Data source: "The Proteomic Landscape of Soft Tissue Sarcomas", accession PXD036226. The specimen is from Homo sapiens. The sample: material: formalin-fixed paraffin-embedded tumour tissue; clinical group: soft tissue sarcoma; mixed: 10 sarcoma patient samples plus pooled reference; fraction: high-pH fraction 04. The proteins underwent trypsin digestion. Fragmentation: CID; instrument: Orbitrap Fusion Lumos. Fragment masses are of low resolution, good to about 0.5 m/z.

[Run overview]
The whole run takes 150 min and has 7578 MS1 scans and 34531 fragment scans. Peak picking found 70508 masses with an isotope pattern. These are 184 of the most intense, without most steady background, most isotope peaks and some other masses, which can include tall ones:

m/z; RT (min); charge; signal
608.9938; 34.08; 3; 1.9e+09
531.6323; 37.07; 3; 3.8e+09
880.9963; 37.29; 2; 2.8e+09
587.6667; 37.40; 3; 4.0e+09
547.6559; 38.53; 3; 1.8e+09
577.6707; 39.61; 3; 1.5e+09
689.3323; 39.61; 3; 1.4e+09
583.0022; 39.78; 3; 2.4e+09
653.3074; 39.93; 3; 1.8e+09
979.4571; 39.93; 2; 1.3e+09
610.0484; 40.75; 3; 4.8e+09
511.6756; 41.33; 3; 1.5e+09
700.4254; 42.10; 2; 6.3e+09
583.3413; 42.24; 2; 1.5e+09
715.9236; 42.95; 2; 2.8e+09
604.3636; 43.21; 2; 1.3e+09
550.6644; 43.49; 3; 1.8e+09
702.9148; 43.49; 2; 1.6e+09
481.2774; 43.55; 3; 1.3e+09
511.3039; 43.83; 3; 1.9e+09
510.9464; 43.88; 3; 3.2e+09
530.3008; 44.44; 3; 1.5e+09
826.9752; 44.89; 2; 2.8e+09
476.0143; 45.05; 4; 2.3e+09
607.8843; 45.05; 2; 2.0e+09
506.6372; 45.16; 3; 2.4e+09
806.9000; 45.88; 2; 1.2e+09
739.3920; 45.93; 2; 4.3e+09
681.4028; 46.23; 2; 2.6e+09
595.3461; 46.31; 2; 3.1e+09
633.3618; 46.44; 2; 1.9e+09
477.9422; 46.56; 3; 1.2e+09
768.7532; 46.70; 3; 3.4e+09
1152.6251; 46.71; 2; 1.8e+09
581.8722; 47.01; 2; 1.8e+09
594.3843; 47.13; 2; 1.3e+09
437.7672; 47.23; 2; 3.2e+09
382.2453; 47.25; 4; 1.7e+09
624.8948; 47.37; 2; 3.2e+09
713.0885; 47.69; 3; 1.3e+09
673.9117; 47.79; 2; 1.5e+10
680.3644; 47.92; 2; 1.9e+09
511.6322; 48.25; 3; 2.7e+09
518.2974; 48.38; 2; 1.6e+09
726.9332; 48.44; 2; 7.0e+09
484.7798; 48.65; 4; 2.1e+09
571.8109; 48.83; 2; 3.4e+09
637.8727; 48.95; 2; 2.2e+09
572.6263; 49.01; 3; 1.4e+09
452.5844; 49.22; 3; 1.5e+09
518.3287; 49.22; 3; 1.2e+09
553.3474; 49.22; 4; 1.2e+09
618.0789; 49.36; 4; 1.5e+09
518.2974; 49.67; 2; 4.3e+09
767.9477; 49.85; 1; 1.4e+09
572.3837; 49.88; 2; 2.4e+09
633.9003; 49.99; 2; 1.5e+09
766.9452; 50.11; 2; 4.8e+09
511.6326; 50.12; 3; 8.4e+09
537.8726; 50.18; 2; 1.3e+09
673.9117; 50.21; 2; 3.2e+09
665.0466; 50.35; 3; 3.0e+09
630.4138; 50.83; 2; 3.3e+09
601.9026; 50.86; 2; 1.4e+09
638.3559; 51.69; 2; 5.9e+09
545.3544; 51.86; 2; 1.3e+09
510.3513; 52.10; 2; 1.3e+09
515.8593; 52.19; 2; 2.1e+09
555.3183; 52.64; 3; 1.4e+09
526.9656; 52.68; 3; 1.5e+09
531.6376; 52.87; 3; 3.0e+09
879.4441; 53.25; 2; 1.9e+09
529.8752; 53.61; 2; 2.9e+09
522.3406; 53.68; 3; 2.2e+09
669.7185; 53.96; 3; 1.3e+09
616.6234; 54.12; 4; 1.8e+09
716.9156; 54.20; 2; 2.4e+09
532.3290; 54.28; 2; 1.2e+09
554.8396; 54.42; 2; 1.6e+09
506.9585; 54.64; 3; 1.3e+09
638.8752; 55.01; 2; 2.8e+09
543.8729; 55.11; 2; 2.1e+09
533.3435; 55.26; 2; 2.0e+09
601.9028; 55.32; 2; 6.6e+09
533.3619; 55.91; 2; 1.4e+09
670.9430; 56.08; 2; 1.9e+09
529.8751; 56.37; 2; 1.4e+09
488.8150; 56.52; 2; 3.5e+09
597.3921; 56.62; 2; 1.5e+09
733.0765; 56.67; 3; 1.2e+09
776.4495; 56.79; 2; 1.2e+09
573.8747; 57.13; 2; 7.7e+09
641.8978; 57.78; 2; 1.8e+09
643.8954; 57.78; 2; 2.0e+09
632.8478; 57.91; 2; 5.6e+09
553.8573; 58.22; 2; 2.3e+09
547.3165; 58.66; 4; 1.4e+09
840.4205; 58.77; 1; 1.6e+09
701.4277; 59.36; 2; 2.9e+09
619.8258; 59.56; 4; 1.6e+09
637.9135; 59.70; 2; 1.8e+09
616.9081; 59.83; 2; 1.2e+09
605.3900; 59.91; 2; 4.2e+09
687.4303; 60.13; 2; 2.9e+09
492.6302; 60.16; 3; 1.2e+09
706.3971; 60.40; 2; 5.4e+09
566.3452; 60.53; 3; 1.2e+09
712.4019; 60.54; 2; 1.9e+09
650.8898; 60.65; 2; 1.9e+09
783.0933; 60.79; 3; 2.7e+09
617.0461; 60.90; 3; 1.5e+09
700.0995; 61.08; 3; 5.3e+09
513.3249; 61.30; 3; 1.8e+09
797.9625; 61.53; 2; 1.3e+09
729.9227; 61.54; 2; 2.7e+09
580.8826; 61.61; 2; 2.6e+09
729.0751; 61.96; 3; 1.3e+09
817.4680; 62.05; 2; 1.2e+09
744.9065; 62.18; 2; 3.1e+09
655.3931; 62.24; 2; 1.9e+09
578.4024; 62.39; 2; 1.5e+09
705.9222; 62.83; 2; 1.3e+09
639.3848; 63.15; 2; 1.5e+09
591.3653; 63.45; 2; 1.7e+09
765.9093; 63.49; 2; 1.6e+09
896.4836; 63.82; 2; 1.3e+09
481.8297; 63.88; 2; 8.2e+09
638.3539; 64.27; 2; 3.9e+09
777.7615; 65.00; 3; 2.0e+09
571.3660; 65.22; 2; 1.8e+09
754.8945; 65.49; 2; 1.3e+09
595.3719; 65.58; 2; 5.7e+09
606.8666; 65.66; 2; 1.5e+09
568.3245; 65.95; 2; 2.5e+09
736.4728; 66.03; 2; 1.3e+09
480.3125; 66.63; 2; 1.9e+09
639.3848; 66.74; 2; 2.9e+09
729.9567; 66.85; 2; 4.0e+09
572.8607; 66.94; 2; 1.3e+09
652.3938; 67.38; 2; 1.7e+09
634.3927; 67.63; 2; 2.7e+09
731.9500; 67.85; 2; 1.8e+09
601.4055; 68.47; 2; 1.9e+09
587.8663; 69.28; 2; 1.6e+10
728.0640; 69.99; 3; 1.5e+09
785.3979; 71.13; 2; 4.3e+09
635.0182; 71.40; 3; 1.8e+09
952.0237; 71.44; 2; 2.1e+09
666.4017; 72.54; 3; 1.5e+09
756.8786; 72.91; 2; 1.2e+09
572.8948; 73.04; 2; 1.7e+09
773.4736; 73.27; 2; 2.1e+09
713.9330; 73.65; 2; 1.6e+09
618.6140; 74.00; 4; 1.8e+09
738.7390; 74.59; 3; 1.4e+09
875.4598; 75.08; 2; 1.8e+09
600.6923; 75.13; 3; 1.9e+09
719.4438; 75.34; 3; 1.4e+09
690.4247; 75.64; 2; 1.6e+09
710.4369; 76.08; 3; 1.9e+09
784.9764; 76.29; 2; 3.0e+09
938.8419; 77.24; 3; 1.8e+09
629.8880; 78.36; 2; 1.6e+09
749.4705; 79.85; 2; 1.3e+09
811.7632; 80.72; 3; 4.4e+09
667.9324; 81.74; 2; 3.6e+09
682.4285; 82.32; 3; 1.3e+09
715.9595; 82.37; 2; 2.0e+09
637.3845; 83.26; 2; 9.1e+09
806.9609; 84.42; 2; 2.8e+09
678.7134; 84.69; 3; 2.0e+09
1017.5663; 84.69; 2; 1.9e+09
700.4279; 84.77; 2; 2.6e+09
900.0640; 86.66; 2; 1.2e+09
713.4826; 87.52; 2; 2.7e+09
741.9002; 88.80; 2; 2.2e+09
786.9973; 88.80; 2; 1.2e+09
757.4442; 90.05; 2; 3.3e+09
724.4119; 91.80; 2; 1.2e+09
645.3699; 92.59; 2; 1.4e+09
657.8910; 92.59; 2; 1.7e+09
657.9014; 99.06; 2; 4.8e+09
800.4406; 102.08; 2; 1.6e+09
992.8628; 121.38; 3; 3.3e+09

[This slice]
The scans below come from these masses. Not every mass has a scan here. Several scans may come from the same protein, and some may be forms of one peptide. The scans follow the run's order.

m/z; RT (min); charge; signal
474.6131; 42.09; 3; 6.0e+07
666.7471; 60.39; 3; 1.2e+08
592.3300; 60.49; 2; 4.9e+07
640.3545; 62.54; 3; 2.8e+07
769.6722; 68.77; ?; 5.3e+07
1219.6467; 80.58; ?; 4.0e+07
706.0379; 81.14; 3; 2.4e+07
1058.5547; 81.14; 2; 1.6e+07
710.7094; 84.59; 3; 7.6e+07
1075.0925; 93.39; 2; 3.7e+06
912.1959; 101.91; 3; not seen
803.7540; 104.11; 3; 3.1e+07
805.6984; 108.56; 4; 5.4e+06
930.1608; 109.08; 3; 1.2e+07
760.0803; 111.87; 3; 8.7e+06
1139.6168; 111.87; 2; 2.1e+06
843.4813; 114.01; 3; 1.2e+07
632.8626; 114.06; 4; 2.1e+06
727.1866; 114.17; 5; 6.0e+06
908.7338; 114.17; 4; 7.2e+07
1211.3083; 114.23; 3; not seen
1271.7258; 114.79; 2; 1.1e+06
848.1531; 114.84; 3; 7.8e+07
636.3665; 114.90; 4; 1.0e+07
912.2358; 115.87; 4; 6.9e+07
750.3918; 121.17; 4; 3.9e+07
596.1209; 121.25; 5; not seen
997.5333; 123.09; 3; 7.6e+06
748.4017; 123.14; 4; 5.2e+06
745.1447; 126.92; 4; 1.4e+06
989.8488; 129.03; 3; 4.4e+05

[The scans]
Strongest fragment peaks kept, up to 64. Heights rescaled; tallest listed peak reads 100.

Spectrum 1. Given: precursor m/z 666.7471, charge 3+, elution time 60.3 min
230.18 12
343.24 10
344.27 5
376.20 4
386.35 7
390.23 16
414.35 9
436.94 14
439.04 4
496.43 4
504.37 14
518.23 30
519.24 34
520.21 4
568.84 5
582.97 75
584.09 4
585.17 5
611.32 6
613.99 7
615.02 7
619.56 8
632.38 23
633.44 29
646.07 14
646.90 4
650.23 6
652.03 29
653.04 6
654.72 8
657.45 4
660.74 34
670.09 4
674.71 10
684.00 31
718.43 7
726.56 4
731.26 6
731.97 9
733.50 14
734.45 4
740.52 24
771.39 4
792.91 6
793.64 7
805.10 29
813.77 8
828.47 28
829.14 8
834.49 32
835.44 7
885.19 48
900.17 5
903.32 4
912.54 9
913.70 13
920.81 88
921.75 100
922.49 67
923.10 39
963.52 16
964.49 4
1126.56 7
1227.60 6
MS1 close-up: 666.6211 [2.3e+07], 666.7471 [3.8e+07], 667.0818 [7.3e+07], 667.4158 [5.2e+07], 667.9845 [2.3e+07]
Putative IDs: {"[+229.1629]-LAK[+229.1629]TYETTLE[+14.0157]K[+229.1629]": 0.90}
Explained peaks: 343.24 is b1 | 376.20 is y1 | 414.35 is b2 | 436.94 is b4 2+ | 518.23 is b5 2+ | 519.24 is y2 | 520.21 is y2 13C | 582.97 is b6 2+ | 632.38 is y3 | 633.44 is b7 2+ | 660.74 is precursor-H2O 3+ | 684.00 is b8 2+ | 733.50 is y4 | 734.45 is y4 13C | 740.52 is b9 2+ | 771.39 is b3 | 792.91 is y9 2+ | 828.47 is y10 2+ | 834.49 is y5 | 835.44 is y5 13C | 963.52 is y6 | 964.49 is y6 13C | 1126.56 is y7 | 1227.60 is y8

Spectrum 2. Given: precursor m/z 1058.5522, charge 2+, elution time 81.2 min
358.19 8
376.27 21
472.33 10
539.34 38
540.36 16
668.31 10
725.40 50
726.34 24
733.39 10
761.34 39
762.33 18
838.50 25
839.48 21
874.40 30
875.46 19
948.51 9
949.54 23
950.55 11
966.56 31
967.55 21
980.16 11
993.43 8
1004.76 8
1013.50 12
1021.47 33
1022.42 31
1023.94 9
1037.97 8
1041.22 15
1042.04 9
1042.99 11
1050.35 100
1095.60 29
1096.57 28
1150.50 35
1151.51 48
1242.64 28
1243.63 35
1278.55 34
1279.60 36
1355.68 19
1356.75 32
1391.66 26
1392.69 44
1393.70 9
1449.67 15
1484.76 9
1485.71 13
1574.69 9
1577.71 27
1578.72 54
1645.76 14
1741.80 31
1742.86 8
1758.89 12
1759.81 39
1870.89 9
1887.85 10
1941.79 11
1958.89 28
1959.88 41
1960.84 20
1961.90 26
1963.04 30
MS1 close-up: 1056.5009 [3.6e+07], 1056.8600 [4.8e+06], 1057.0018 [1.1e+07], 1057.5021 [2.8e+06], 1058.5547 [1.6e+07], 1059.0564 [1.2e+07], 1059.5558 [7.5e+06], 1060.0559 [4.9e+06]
Putative IDs: {"[+229.1629]-QNC[+57.0215]ELFEQLGEYK[+229.1629]": 0.99}
Explained peaks: 358.19 is b1 | 376.27 is y1 | 472.33 is b2 | 539.34 is y2 | 540.36 is y2 13C | 668.31 is y3 | 725.40 is y4 | 726.34 is y4 13C | 733.39 is a4 | 761.34 is b4 | 762.33 is b4 13C | 838.50 is y5 | 874.40 is b5 | 875.46 is b5 13C | 948.51 is y6-H2O | 949.54 is y6-NH3 | 950.55 is y6-NH3 13C | 966.56 is y6 | 967.55 is y6 13C | 1021.47 is b6 | 1050.35 is precursor-NH3 2+ | 1095.60 is y7 | 1150.50 is b7 | 1242.64 is y8 | 1278.55 is b8 | 1355.68 is y9 | 1391.66 is b9 | 1484.76 is y10 | 1577.71 is b11 | 1741.80 is y12-NH3 | 1742.86 is y12-NH3 13C | 1758.89 is y12

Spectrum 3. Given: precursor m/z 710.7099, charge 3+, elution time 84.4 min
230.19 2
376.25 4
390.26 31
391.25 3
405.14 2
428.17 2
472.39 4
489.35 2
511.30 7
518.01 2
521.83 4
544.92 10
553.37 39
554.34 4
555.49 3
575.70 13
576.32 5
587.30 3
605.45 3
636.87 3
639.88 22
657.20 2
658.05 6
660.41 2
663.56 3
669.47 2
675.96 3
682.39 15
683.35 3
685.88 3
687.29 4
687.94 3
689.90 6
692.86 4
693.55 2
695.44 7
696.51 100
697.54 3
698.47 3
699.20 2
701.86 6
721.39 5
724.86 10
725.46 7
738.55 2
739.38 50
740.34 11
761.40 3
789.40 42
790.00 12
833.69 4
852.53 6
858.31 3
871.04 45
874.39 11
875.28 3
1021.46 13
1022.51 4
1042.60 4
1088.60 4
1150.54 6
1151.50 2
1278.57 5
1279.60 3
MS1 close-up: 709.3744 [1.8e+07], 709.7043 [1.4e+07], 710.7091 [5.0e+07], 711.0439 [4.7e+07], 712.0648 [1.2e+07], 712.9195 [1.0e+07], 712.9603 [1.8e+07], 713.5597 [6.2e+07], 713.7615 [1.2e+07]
Putative IDs: none found

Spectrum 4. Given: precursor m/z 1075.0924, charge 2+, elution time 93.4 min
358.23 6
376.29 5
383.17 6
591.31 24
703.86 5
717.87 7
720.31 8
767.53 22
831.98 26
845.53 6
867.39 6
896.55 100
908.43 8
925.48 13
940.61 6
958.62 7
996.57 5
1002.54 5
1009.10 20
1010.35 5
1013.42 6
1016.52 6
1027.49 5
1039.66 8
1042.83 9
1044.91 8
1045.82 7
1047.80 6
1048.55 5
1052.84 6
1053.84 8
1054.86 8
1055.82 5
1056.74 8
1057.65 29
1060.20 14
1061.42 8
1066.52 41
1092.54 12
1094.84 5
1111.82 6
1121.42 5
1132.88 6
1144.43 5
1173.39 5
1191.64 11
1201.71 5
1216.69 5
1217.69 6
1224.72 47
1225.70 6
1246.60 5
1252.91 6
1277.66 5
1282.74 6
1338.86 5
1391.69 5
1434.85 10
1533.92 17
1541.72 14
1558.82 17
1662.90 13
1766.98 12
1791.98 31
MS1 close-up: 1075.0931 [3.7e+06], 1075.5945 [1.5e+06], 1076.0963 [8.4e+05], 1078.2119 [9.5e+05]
Putative IDs: {"[+229.1629]-VFDEFK[+229.1629]PLVEEPQN": 0.99}
Explained peaks: 358.23 is y3 | 591.31 is b3 | 717.87 is b8 2+ | 720.31 is b4 | 767.53 is b9 2+ | 831.98 is b10 2+ | 867.39 is b5 | 896.55 is b11 2+ | 908.43 is y8-NH3 | 925.48 is y8 | 1009.10 is b13 2+ | 1066.52 is precursor-H2O 2+ | 1224.72 is b6 | 1225.70 is b6 13C | 1282.74 is y9 | 1434.85 is b8 | 1533.92 is b9 | 1541.72 is y11-NH3 | 1558.82 is y11 | 1662.90 is b10 | 1791.98 is b11

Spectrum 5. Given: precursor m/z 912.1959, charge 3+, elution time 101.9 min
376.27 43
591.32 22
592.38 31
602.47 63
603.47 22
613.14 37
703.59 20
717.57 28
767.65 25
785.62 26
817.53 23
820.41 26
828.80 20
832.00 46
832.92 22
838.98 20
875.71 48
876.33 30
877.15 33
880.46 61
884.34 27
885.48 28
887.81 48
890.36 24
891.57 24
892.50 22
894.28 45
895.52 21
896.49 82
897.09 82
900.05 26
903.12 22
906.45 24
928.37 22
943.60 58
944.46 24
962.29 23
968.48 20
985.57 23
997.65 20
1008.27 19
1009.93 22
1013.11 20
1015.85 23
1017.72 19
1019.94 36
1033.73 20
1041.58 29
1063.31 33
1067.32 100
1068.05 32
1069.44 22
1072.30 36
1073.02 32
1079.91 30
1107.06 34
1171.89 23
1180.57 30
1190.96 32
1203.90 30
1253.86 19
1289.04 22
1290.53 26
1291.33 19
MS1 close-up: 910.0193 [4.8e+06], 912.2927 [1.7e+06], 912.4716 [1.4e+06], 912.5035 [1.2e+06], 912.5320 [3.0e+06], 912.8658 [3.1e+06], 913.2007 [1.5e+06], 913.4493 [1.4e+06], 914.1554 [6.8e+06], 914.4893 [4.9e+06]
Compared with scan 4, the neutral mass is about 585.40 Da heavier. Shared peaks include that scan's b3, b9 2+, b10 2+ and b11 2+. Moved by the same mass: that scan's y3 to 943.60 (y6 here).
Putative IDs: {"[+229.1629]-VFDEFK[+229.1629]PLVEEPQ[+0.9840]N[+0.9840]LIK[+229.1629]": 0.98}
Explained peaks: 376.27 is y1 | 591.32 is b3 | 602.47 is y3 | 603.47 is y3 13C | 613.14 is b6 2+ | 717.57 is y4 | 767.65 is b9 2+ | 832.00 is b10 2+ | 896.49 is b11 2+ | 906.45 is precursor-H2O 3+ | 943.60 is y6 | 944.46 is y6 13C | 1008.27 is y13 2+ | 1067.32 is b14 2+ | 1073.02 is y14 2+ | 1203.90 is y16 2+

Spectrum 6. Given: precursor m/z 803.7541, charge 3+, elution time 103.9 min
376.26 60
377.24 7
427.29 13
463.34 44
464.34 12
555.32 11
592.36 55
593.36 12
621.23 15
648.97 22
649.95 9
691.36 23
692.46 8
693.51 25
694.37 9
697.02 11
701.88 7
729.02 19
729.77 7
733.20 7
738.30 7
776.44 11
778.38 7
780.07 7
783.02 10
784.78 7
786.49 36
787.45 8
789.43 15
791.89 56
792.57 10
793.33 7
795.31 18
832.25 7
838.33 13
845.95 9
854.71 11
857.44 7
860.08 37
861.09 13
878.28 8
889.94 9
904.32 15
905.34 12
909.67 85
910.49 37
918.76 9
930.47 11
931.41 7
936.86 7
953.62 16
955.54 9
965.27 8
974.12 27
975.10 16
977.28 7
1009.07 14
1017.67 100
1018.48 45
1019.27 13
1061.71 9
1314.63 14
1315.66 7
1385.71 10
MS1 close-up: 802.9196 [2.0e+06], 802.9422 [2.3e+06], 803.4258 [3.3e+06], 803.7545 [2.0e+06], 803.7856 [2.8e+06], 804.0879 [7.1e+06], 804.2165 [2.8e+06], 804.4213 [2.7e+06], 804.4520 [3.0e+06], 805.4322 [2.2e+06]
Putative IDs: {"[+229.1629]-DEM[+15.9949]PADLPSLAADFVESK[+229.1629]": 0.95}
Explained peaks: 376.26 is y1 | 377.24 is y1 13C | 463.34 is y2 | 464.34 is y2 13C | 592.36 is y3 | 621.23 is b3 | 691.36 is y4 | 692.46 is y4 13C | 693.51 is b11 2+ | 697.02 is y11 2+ | 729.02 is b12 2+ | 786.49 is b13 2+ | 789.43 is b5 | 838.33 is y5 | 860.08 is b14 2+ | 904.32 is b6 | 909.67 is b15 2+ | 953.62 is y6 | 974.12 is b16 2+ | 1017.67 is b17 2+ | 1314.63 is b10 | 1315.66 is b10 13C | 1385.71 is b11

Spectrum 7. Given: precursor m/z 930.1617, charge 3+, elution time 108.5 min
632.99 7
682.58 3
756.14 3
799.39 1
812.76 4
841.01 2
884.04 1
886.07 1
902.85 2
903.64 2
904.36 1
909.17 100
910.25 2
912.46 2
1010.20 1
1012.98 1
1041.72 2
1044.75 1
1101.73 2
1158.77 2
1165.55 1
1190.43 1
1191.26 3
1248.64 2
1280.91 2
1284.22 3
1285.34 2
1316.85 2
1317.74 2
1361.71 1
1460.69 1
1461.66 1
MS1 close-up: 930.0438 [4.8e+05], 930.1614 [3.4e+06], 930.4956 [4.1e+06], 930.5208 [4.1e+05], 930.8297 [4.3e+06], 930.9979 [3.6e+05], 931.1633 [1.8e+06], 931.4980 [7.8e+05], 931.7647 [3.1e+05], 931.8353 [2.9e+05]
Putative IDs: unassigned

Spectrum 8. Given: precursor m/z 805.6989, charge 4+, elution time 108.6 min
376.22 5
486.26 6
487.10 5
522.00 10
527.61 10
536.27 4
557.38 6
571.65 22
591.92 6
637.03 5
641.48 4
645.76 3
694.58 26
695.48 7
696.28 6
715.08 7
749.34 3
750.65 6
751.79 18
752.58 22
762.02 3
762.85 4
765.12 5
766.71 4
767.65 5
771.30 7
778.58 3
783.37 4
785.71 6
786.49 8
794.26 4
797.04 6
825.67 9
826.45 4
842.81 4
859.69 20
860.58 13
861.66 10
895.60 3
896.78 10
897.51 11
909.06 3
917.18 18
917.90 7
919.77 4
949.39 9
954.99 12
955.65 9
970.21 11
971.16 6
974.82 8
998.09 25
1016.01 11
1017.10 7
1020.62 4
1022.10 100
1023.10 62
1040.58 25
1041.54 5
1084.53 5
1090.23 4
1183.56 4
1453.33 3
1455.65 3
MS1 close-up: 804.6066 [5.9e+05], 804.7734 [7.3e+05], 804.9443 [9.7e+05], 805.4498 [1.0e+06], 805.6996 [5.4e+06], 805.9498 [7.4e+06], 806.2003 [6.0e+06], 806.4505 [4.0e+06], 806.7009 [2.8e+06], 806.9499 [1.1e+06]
Putative IDs: {"[+229.1629]-E[+14.0157]QLK[+229.1629]AVMDDFAAFVEK[+229.1629]C[+57.0215]C[+57.0215]K[+229.1629]": 0.85}
Explained peaks: 376.22 is y1 | 522.00 is b5 2+ | 527.61 is y4 2+ | 536.27 is y2 | 571.65 is b6 2+ | 591.92 is y5 2+ | 637.03 is b7 2+ | 641.48 is y6 2+ | 694.58 is b8 2+ | 715.08 is y7 2+ | 751.79 is b9 2+ | 825.67 is b10 2+ | 859.69 is y10 2+ | 896.78 is b12 2+ | 917.18 is y11 2+ | 970.21 is b13 2+

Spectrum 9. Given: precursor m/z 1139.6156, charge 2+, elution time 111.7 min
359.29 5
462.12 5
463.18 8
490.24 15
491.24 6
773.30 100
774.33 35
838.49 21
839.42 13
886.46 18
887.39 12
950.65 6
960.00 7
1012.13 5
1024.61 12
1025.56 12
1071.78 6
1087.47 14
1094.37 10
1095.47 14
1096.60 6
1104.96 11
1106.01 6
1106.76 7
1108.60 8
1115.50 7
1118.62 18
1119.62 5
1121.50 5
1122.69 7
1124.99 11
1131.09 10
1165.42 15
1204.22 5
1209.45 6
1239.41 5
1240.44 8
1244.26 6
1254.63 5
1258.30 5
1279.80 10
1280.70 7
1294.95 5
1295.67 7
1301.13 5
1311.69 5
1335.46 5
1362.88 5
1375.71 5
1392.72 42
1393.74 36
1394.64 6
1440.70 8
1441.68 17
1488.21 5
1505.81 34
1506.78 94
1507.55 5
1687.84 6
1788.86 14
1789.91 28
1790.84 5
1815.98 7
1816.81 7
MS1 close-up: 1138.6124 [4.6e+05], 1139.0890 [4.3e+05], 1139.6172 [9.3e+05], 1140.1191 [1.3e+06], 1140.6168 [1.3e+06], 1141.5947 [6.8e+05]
Relative to scan 6, this peptide measures about 131.02 Da lighter. The peaks in common include scan 6's y2 and y5. Shifted by that mass: scan 6's b3 to 490.24 (b2 here), b6 to 773.30 (b5 here), b11 to 1254.63 (b10 here).
Putative IDs: {"[+229.1629]-EMPADLPSLAADFVESK[+229.1629]": 0.99}
Explained peaks: 462.12 is a2 | 463.18 is y2 | 490.24 is b2 | 491.24 is b2 13C | 773.30 is b5 | 774.33 is b5 13C | 838.49 is y5 | 839.42 is y5 13C | 886.46 is b6 | 887.39 is b6 13C | 1024.61 is y7 | 1095.47 is y8 | 1096.60 is y8 13C | 1254.63 is b10 | 1295.67 is y10 | 1375.71 is y11-NH3 | 1392.72 is y11 | 1393.74 is y11 13C | 1440.70 is b12 | 1505.81 is y12 | 1788.86 is y15 | 1815.98 is b15 | 1816.81 is b15 13C

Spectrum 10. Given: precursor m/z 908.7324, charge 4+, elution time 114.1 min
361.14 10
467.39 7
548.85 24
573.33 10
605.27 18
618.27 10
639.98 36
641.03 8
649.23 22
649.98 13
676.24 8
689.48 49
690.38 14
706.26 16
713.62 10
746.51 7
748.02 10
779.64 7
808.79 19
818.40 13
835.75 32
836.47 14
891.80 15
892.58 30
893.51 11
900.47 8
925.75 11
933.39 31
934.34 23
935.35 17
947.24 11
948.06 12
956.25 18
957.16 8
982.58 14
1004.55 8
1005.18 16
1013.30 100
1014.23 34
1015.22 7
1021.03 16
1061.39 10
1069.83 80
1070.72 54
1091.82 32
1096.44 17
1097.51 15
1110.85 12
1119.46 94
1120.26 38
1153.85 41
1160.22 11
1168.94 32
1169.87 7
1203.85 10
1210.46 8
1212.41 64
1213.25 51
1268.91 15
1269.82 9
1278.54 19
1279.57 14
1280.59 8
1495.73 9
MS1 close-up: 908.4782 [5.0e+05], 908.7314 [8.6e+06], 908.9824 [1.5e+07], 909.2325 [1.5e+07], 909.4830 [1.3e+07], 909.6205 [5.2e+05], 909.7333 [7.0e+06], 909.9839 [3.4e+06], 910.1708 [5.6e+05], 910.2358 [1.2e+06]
Putative IDs: {"[+229.1629]-MPC[+57.0215]AEDYLSVVLNQLC[+57.0215]VLHEK[+229.1629]TPVSDR": 0.99}
Explained peaks: 361.14 is b1 | 467.39 is b6 2+ | 548.85 is b7 2+ | 573.33 is y5 | 618.27 is b3 | 689.48 is b4 | 690.38 is b4 13C | 713.62 is y16 3+ | 748.02 is b11 2+ | 779.64 is y18 3+ | 808.79 is y19 3+ | 818.40 is b5 | 835.75 is y12 2+ | 891.80 is y13 2+ | 925.75 is b14 2+ | 933.39 is b6 | 934.34 is b6 13C | 947.24 is y14-H2O 2+ | 956.25 is y14 2+ | 1013.30 is y15 2+ | 1069.83 is y16 2+ | 1096.44 is b7 | 1097.51 is b7 13C | 1119.46 is y17 2+ | 1168.94 is y18 2+ | 1212.41 is y19 2+ | 1268.91 is y20 2+ | 1278.54 is b9-H2O | 1279.57 is b9-H2O 13C

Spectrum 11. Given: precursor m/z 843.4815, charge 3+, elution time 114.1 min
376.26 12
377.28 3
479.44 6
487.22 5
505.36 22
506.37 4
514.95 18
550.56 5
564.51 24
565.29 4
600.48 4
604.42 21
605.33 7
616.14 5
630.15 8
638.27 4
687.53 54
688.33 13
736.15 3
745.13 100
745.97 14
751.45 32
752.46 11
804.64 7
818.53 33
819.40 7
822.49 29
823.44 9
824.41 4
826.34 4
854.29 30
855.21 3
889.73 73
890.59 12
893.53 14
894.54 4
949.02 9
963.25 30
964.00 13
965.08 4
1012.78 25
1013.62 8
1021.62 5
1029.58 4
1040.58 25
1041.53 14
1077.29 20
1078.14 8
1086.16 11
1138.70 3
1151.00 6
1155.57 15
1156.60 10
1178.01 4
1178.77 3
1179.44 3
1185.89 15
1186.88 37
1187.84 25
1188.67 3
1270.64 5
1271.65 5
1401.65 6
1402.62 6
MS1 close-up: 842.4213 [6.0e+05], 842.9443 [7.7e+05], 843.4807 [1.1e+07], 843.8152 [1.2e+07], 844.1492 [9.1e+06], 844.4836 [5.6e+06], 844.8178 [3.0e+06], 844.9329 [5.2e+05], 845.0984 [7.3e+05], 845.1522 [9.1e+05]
Putative IDs: {"[+229.1629]-EQLK[+229.1629]AVMDDFAAFVEK[+229.1629]": 0.99}
Explained peaks: 376.26 is y1 | 377.28 is y1 13C | 479.44 is b4 2+ | 505.36 is y2 | 506.37 is y2 13C | 514.95 is b5 2+ | 564.51 is b6 2+ | 600.48 is b3 | 604.42 is y3 | 605.33 is y3 13C | 687.53 is b8 2+ | 745.13 is b9 2+ | 751.45 is y4 | 752.46 is y4 13C | 818.53 is b10 2+ | 822.49 is y5 | 823.44 is y5 13C | 854.29 is b11 2+ | 889.73 is b12 2+ | 893.53 is y6 | 894.54 is y6 13C | 963.25 is b13 2+ | 1012.78 is b14 2+ or y14-H2O 2+ | 1021.62 is y14 2+ | 1040.58 is y7 | 1041.53 is y7 13C | 1077.29 is b15 2+ | 1155.57 is y8 | 1156.60 is y8 13C | 1270.64 is y9 | 1271.65 is y9 13C | 1401.65 is y10 | 1402.62 is y10 13C

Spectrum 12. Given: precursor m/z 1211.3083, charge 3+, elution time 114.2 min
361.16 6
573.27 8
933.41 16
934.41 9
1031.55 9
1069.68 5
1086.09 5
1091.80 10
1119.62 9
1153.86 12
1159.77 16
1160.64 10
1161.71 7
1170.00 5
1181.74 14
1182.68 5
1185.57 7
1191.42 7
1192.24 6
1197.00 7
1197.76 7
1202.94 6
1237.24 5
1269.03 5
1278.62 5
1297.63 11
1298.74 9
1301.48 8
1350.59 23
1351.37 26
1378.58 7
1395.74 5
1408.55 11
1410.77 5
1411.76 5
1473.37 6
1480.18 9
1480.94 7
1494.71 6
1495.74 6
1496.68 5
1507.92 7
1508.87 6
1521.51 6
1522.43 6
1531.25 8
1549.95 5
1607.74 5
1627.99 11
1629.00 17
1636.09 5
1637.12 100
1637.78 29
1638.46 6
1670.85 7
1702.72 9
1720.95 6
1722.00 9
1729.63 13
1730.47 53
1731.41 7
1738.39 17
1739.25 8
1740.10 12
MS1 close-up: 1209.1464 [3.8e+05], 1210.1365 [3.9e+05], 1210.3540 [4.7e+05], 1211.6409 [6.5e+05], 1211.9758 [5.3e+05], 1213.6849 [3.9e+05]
Same neutral mass as scan 10, in a different charge state and at about the same time. Recurring here: scan 10's b1, b6, y5, y16 2+ and y17 2+.
Putative IDs: {"[+229.1629]-MPC[+57.0215]AEDYLSVVLNQLC[+57.0215]VLHEK[+229.1629]TPVSDR": 0.99}
Explained peaks: 361.16 is b1 | 573.27 is y5 | 933.41 is b6 | 934.41 is b6 13C | 1031.55 is y7 | 1069.68 is y16 2+ | 1119.62 is y17 2+ | 1159.77 is y18-H2O 2+ or b18-NH3 2+ | 1160.64 is y8 | 1161.71 is y8 13C | 1278.62 is b9-H2O | 1297.63 is y9 | 1298.74 is y9 13C | 1350.59 is y21 2+ | 1395.74 is b10 | 1410.77 is y10 | 1480.18 is b21 2+ | 1494.71 is b11 | 1495.74 is b11 13C | 1507.92 is y24 2+ | 1607.74 is b12 | 1729.63 is b26 2+

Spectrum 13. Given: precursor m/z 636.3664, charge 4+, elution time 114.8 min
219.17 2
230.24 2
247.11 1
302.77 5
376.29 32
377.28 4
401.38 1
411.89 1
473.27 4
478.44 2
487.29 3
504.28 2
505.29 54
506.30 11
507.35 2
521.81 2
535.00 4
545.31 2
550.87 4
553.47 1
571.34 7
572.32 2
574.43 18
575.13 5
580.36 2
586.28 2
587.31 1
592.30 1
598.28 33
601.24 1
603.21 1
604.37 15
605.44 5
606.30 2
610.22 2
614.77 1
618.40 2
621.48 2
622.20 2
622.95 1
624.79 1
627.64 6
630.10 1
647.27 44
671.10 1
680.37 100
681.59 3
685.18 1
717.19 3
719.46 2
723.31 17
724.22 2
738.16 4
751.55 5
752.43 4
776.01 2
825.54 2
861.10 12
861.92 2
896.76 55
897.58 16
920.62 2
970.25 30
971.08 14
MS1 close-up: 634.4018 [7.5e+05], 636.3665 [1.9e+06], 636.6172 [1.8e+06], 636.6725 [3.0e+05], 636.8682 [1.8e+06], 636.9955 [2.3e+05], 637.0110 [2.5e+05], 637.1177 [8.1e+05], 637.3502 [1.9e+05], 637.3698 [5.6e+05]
Putative IDs: no reliable match

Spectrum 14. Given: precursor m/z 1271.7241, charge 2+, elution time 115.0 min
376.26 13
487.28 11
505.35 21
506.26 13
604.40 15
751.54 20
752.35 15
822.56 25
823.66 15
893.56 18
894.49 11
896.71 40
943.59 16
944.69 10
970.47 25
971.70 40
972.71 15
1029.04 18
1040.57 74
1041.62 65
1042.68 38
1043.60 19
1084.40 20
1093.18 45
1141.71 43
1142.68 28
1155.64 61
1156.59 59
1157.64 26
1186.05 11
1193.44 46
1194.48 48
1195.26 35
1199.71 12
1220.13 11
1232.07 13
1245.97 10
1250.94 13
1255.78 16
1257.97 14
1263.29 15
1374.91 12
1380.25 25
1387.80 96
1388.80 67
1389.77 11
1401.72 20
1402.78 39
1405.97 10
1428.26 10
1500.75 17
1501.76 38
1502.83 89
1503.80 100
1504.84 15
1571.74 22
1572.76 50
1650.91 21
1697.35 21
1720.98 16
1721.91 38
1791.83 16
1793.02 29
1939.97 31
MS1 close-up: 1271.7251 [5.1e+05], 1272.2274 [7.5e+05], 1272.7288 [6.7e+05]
Compared with scan 11, the neutral mass is about 14.01 Da heavier. The peaks in common include scan 11's y2, y3, y4, y5, y6, y7, y8 and y10. Shifted by that mass, divided by the ion's charge: that scan's b12 2+ to 896.71.
Putative IDs: {"[+229.1629]-E[+14.0157]QLK[+229.1629]AVMDDFAAFVEK[+229.1629]": 0.80}
Explained peaks: 376.26 is y1 | 487.28 is y2-H2O | 505.35 is y2 | 604.40 is y3 | 751.54 is y4 | 822.56 is y5 | 823.66 is y5 13C | 893.56 is y6 | 894.49 is y6 13C | 896.71 is b12 2+ | 943.59 is a4 | 971.70 is b4 | 972.71 is b4 13C | 1040.57 is y7 | 1141.71 is b6 | 1142.68 is b6 13C | 1155.64 is y8 | 1255.78 is b7-NH3 | 1387.80 is b8 | 1388.80 is b8 13C | 1401.72 is y10 | 1500.75 is y11 | 1502.83 is b9 | 1503.80 is b9 13C | 1571.74 is y12 | 1720.98 is b11 | 1791.83 is b12

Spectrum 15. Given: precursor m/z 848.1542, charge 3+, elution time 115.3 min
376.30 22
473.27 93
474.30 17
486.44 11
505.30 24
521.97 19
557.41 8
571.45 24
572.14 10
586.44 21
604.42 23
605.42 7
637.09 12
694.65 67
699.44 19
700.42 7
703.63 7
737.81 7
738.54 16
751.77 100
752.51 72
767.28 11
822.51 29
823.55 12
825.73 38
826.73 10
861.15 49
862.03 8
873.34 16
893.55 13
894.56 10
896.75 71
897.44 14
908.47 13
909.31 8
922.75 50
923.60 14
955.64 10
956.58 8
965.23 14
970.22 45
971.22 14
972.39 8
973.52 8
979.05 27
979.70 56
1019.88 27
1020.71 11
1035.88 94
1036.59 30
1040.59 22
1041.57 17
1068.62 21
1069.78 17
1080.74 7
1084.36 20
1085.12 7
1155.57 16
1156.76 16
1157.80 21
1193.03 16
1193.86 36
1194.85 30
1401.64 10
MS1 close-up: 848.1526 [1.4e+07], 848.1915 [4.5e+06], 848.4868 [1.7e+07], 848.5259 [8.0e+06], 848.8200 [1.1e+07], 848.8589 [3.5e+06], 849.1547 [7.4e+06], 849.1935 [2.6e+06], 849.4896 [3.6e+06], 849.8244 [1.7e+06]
Relative to scan 11, the neutral mass is about 14.02 Da heavier. Shared peaks include scan 11's y1, y2, y3, y5, y6, y7, y8 and y10. Shifted by that mass, divided by the ion's charge: that scan's b4 2+ to 486.44, b5 2+ to 521.97, b6 2+ to 571.45, b8 2+ to 694.65, b9 2+ to 751.77.
Putative IDs: {"[+229.1629]-E[+14.0157]QLK[+229.1629]AVMDDFAAFVEK[+229.1629]": 0.85}
Explained peaks: 376.30 is y1 | 473.27 is a2 | 486.44 is b4 2+ | 505.30 is y2 | 521.97 is b5 2+ | 571.45 is b6 2+ | 586.44 is a3 or y3-H2O | 604.42 is y3 | 605.42 is y3 13C | 637.09 is b7 2+ | 694.65 is b8 2+ | 751.77 is b9 2+ | 822.51 is y5 | 823.55 is y5 13C | 825.73 is b10 2+ | 861.15 is b11 2+ | 893.55 is y6 | 894.56 is y6 13C | 896.75 is b12 2+ | 965.23 is y13 2+ | 970.22 is b13 2+ | 1019.88 is b14 2+ | 1040.59 is y7 | 1041.57 is y7 13C | 1084.36 is b15 2+ | 1155.57 is y8 | 1401.64 is y10

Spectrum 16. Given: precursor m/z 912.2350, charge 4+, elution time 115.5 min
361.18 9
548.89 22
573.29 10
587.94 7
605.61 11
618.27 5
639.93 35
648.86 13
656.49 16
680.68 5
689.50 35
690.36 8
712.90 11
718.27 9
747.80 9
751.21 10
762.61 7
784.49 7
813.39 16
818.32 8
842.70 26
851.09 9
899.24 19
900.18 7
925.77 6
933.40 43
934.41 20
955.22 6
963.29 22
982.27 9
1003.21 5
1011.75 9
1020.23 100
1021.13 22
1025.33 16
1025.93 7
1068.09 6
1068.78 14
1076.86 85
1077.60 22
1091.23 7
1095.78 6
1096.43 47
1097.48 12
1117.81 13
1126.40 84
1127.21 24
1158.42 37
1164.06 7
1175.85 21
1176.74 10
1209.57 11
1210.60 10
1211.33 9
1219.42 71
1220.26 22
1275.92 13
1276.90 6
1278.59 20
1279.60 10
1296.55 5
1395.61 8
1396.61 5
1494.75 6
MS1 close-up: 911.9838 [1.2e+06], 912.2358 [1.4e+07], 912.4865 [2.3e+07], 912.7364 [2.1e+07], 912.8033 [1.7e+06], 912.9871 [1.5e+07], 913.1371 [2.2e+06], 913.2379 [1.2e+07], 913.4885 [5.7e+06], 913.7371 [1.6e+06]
Putative IDs: not identified

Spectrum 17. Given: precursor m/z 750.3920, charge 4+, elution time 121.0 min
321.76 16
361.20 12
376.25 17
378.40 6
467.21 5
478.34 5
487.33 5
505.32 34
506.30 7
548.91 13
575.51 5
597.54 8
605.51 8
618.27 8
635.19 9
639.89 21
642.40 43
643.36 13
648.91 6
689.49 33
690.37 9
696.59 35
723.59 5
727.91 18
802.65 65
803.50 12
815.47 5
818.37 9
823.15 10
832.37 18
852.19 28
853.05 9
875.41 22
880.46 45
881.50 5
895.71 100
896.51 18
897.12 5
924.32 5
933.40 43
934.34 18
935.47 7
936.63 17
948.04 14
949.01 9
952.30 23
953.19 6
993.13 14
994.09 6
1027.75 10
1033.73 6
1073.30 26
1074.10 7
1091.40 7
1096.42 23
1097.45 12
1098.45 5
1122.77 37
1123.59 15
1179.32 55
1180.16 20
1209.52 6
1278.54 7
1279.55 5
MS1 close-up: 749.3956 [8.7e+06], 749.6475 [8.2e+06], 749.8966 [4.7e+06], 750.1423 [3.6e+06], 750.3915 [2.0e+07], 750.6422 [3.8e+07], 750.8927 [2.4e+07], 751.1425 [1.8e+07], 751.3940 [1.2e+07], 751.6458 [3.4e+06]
Putative IDs: unknown

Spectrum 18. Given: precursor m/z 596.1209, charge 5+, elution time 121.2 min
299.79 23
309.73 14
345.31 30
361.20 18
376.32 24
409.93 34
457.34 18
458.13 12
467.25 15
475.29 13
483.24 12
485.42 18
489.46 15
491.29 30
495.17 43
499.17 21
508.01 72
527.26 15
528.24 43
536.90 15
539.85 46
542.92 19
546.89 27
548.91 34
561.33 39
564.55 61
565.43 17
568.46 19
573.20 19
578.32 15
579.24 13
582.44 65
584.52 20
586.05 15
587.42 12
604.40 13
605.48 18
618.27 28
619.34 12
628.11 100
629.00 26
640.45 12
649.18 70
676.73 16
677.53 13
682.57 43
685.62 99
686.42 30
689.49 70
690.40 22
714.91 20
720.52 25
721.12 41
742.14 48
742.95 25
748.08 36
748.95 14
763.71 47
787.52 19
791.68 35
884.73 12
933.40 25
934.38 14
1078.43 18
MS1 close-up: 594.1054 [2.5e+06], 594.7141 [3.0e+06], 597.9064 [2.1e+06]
Compared with scan 10, the neutral mass is about 655.33 Da lighter. Recurring here: that scan's b1, b3, b6 and b11 2+. Moved by the same mass, divided by the ion's charge: that scan's y12 2+ to 508.01 (y6 2+ here), y13 2+ to 564.55 (y7 2+ here), y15 2+ to 685.62 (y9 2+ here), y16 2+ to 742.14 (y10 2+ here), y16 3+ to 495.17 (y10 3+ here).
Putative IDs: {"[+229.1629]-MPC[+57.0215]AEDYLSVVLNQLC[+57.0215]VLHEK[+229.1629]": 0.99}
Explained peaks: 361.20 is b1 | 376.32 is y1 | 495.17 is y10 3+ | 508.01 is y6 2+ | 528.24 is y11 3+ | 561.33 is y12 3+ | 564.55 is y7 2+ | 618.27 is b3 | 619.34 is b3 13C | 685.62 is y9 2+ | 689.49 is b4 or b10-H2O 2+ | 742.14 is y10 2+ | 748.08 is b11 2+ | 763.71 is y17 3+ | 791.68 is y11 2+ | 884.73 is y13 2+ | 933.40 is b6 | 934.38 is b6 13C | 1078.43 is b7-H2O

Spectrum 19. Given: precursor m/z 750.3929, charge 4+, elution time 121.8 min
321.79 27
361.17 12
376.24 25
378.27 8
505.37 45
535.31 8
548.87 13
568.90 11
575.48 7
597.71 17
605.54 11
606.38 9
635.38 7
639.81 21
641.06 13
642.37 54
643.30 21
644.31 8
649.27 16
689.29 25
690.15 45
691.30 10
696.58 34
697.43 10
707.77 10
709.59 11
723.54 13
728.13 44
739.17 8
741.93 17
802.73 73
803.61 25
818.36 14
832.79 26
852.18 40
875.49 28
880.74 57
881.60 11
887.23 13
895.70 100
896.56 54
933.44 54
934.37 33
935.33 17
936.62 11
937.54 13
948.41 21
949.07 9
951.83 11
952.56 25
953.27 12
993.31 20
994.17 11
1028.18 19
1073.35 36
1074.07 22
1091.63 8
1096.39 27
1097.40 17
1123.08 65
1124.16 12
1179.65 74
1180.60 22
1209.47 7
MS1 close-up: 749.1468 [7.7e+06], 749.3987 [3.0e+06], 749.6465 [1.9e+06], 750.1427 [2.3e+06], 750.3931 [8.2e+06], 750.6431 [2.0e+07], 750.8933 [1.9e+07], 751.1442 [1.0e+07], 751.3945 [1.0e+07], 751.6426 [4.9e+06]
Putative IDs: none found

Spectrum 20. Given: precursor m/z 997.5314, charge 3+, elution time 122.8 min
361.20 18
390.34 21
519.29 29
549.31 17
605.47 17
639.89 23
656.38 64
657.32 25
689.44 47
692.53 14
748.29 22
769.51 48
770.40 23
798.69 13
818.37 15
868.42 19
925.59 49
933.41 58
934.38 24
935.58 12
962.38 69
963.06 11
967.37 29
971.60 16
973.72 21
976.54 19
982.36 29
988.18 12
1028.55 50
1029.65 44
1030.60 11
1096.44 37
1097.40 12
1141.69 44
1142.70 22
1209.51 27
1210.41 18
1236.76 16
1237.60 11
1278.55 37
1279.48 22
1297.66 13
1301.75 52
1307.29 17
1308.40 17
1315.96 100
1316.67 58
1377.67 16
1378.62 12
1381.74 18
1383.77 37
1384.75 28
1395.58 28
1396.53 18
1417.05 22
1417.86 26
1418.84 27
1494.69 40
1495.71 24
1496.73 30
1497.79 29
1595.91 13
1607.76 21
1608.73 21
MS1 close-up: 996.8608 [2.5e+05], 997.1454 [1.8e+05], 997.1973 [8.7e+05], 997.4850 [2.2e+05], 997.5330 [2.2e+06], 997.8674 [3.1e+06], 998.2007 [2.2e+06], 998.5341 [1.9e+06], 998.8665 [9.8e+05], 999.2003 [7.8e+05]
Relative to scan 18, the neutral mass is about 14.00 Da heavier. The peaks in common include scan 18's b1 and b6. Moved by the same mass, divided by the ion's charge: scan 18's y9 2+ to 692.53, y11 2+ to 798.69.
Putative IDs: {"[+229.1629]-MPC[+57.0215]AEDYLSVVLNQLC[+57.0215]VLHE[+14.0157]K[+229.1629]": 0.90}
Explained peaks: 361.20 is b1 | 519.29 is y2 | 656.38 is y3 | 657.32 is y3 13C | 689.44 is b10-H2O 2+ or b4 | 692.53 is y9 2+ | 769.51 is y4 | 770.40 is y4 13C | 798.69 is y11 2+ | 818.37 is b5 | 868.42 is y5 | 925.59 is b14 2+ | 933.41 is b6 | 934.38 is b6 13C | 1028.55 is y6 | 1096.44 is b7 | 1097.40 is b7 13C | 1141.69 is y7 | 1142.70 is y7 13C | 1209.51 is b8 | 1210.41 is b8 13C | 1236.76 is b19 2+ | 1278.55 is b9-H2O | 1279.48 is b9-H2O 13C | 1308.40 is b20 2+ | 1315.96 is y20 2+ | 1383.77 is y9 | 1384.75 is y9 13C | 1395.58 is b10 | 1396.53 is b10 13C | 1494.69 is b11 | 1495.71 is b11 13C | 1496.73 is y10 | 1497.79 is y10 13C | 1595.91 is y11 | 1607.76 is b12 | 1608.73 is b12 13C

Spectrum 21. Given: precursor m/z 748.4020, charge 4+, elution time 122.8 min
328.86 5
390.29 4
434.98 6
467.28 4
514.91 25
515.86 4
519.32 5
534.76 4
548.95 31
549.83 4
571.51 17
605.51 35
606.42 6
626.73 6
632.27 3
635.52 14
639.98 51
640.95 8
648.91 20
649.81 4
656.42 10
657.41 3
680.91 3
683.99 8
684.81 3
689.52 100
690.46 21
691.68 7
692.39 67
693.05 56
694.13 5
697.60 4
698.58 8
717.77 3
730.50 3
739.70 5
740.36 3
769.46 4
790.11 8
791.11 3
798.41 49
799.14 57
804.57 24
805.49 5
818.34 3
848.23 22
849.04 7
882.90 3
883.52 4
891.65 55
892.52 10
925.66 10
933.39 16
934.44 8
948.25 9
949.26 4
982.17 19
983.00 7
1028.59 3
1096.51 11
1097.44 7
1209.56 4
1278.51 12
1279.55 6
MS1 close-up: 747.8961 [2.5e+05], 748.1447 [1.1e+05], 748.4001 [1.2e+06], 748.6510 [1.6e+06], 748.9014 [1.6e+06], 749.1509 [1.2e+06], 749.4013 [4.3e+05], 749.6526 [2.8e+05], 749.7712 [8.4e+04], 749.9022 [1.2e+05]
Same neutral mass as scan 20, in a different charge state and at about the same time. Recurring here: scan 20's b8, b14 2+, y2, y3, y4, y6, y9 2+ and y11 2+.
Putative IDs: {"[+229.1629]-MPC[+57.0215]AEDYLSVVLNQLC[+57.0215]VLHE[+14.0157]K[+229.1629]": 0.90}
Explained peaks: 328.86 is y3 2+ | 434.98 is y5 2+ | 514.91 is y6 2+ | 519.32 is y2 | 548.95 is b7 2+ | 571.51 is y7 2+ | 605.51 is b8 2+ | 635.52 is y8 2+ | 648.91 is b9 2+ | 656.42 is y3 | 657.41 is y3 13C | 689.52 is b4 or b10-H2O 2+ | 692.39 is y9 2+ | 698.58 is b10 2+ | 769.46 is y4 | 798.41 is y11 2+ | 804.57 is b12 2+ | 818.34 is b5 | 848.23 is y12 2+ | 891.65 is y13 2+ | 925.66 is b14 2+ | 933.39 is b6 | 934.44 is b6 13C | 948.25 is y14 2+ | 982.17 is b15 2+ | 1028.59 is y6 | 1096.51 is b7 | 1097.44 is b7 13C | 1209.56 is b8 | 1278.51 is b9-H2O | 1279.55 is b9-H2O 13C

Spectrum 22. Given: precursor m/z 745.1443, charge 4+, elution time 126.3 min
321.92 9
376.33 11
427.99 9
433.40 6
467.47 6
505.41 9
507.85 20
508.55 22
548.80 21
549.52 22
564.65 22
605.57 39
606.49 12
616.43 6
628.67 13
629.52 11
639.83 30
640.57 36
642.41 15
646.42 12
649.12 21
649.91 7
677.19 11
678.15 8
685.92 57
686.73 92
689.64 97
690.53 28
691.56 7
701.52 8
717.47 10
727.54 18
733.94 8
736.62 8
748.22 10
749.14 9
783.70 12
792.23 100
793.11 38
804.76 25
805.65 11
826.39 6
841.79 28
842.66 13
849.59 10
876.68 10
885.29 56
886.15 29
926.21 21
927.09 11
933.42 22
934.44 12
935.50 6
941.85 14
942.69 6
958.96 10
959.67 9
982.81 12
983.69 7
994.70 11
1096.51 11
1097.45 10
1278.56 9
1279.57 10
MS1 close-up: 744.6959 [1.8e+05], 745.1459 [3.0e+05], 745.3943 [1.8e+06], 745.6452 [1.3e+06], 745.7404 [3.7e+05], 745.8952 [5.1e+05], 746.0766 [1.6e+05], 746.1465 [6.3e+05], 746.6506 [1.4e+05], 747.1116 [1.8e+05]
Against scan 18, this peptide measures about 0.98 Da heavier. The peaks in common include that scan's b6, b11 2+, y1, y6 2+, y7 2+ and y9 2+.
Putative IDs: {"[+229.1629]-MPC[+57.0215]AEDYLSVVLN[+0.9840]QLC[+57.0215]VLHEK[+229.1629]": 0.60, "[+229.1629]-MPC[+57.0215]AEDYLSVVLNQ[+0.9840]LC[+57.0215]VLHEK[+229.1629]": 0.40}
Explained peaks (first sequence): 321.92 is y3 2+ | 376.33 is y1 | 427.99 is y5 2+ | 467.47 is b6 2+ | 505.41 is y2 | 507.85 is y6 2+ | 564.65 is y7 2+ | 605.57 is b8 2+ | 642.41 is y3 | 685.92 is y9 2+ | 689.64 is b10-H2O 2+ or b4 | 748.22 is b11 2+ | 792.23 is y11 2+ | 804.76 is b12 2+ | 841.79 is y12 2+ | 885.29 is y13 2+ | 926.21 is b14 2+ | 933.42 is b6 | 934.44 is b6 13C | 941.85 is y14 2+ | 982.81 is b15 2+ | 1096.51 is b7 | 1278.56 is b9-H2O

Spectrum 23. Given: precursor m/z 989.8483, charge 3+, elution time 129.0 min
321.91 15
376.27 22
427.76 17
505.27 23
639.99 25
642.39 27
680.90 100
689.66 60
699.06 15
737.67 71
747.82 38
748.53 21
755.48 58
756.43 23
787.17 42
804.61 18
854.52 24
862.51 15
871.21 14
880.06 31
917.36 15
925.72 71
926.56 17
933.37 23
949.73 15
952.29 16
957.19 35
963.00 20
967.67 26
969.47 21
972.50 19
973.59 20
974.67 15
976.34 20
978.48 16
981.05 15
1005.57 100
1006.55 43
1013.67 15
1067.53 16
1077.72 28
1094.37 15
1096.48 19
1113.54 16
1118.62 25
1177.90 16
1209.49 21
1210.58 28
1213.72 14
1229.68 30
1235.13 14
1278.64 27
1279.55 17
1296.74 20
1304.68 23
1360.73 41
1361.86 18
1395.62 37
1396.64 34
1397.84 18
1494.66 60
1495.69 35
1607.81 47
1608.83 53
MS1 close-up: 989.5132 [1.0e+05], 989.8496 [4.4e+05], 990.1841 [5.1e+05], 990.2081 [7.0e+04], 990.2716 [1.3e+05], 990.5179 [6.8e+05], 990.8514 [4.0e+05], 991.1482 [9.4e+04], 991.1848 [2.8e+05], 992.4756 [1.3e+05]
Against scan 18, the neutral mass is about 9.05 Da lighter. The peaks in common include that scan's b6, b11 2+ and y1. Shifted by that mass, divided by the ion's charge: that scan's y9 2+ to 680.90, y10 2+ to 737.67, y11 2+ to 787.17, y13 2+ to 880.06.
Putative IDs: {"[+229.1629]-MPC[+57.0215]AEDYLSVVLNQLC[+47.9847]VLHEK[+229.1629]": 0.90}
Explained peaks: 321.91 is y3 2+ | 376.27 is y1 | 427.76 is y5 2+ | 505.27 is y2 | 642.39 is y3 | 680.90 is y9 2+ | 737.67 is y10 2+ | 747.82 is b11 2+ | 755.48 is y4 | 756.43 is y4 13C | 787.17 is y11 2+ | 804.61 is b12 2+ | 854.52 is y5 | 871.21 is y13-H2O 2+ | 880.06 is y13 2+ | 925.72 is b14 2+ | 933.37 is b6 | 1005.57 is y6 | 1006.55 is y6 13C | 1096.48 is b7 | 1118.62 is y7 | 1209.49 is b8 | 1229.68 is y8-NH3 | 1278.64 is b9-H2O | 1279.55 is b9-H2O 13C | 1296.74 is b20 2+ | 1360.73 is y9 | 1361.86 is y9 13C | 1395.62 is b10 | 1396.64 is b10 13C | 1494.66 is b11 | 1495.69 is b11 13C | 1607.81 is b12 | 1608.83 is b12 13C

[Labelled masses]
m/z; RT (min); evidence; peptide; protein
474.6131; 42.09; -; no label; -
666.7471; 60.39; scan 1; [+229.1629]-LAK[+229.1629]TYETTLE[+14.0157]K[+229.1629]; ALB
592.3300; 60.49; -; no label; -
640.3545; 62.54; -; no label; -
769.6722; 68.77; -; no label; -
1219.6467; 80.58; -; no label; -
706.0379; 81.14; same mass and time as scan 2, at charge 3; [+229.1629]-QNC[+57.0215]ELFEQLGEYK[+229.1629]; ALB
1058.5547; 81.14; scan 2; [+229.1629]-QNC[+57.0215]ELFEQLGEYK[+229.1629]; ALB
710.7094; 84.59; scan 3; no label; -
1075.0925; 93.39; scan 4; [+229.1629]-VFDEFK[+229.1629]PLVEEPQN; ALB
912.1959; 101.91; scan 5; [+229.1629]-VFDEFK[+229.1629]PLVEEPQ[+0.9840]N[+0.9840]LIK[+229.1629]; ALB
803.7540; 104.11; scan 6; [+229.1629]-DEM[+15.9949]PADLPSLAADFVESK[+229.1629]; ALB
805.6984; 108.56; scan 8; [+229.1629]-E[+14.0157]QLK[+229.1629]AVMDDFAAFVEK[+229.1629]C[+57.0215]C[+57.0215]K[+229.1629]; ALB
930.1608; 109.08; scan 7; no label; -
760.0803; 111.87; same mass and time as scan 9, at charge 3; [+229.1629]-EMPADLPSLAADFVESK[+229.1629]; ALB
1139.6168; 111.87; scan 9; [+229.1629]-EMPADLPSLAADFVESK[+229.1629]; ALB
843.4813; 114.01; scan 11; [+229.1629]-EQLK[+229.1629]AVMDDFAAFVEK[+229.1629]; ALB
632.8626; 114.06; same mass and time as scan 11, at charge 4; [+229.1629]-EQLK[+229.1629]AVMDDFAAFVEK[+229.1629]; ALB
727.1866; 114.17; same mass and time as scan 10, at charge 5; [+229.1629]-MPC[+57.0215]AEDYLSVVLNQLC[+57.0215]VLHEK[+229.1629]TPVSDR; ALB
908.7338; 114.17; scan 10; [+229.1629]-MPC[+57.0215]AEDYLSVVLNQLC[+57.0215]VLHEK[+229.1629]TPVSDR; ALB
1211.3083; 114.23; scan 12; [+229.1629]-MPC[+57.0215]AEDYLSVVLNQLC[+57.0215]VLHEK[+229.1629]TPVSDR; ALB
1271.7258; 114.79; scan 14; [+229.1629]-E[+14.0157]QLK[+229.1629]AVMDDFAAFVEK[+229.1629] (uncertain); ALB, if the peptide is right
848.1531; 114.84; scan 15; [+229.1629]-E[+14.0157]QLK[+229.1629]AVMDDFAAFVEK[+229.1629]; ALB
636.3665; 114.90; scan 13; no label; -
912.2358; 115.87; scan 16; no label; -
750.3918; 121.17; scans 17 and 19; no label; -
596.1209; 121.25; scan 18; [+229.1629]-MPC[+57.0215]AEDYLSVVLNQLC[+57.0215]VLHEK[+229.1629]; ALB
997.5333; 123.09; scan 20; [+229.1629]-MPC[+57.0215]AEDYLSVVLNQLC[+57.0215]VLHE[+14.0157]K[+229.1629]; ALB
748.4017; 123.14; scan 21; [+229.1629]-MPC[+57.0215]AEDYLSVVLNQLC[+57.0215]VLHE[+14.0157]K[+229.1629]; ALB
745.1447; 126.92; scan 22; [+229.1629]-MPC[+57.0215]AEDYLSVVLN[+0.9840]QLC[+57.0215]VLHEK[+229.1629] (site uncertain); ALB
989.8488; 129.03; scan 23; [+229.1629]-MPC[+57.0215]AEDYLSVVLNQLC[+47.9847]VLHEK[+229.1629]; ALB

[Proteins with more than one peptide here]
- Scans 1, 2, 4, 5, 6, 8, 9, 10, 11, 12, 15, 18, 20, 21, 22 and 23: 10 peptides of Albumin (ALB, P02768). These scans cover residues 320-337, 373-383, 397-426, 470-496 and 566-584 of its 609 residues. Scan 14 may belong here too.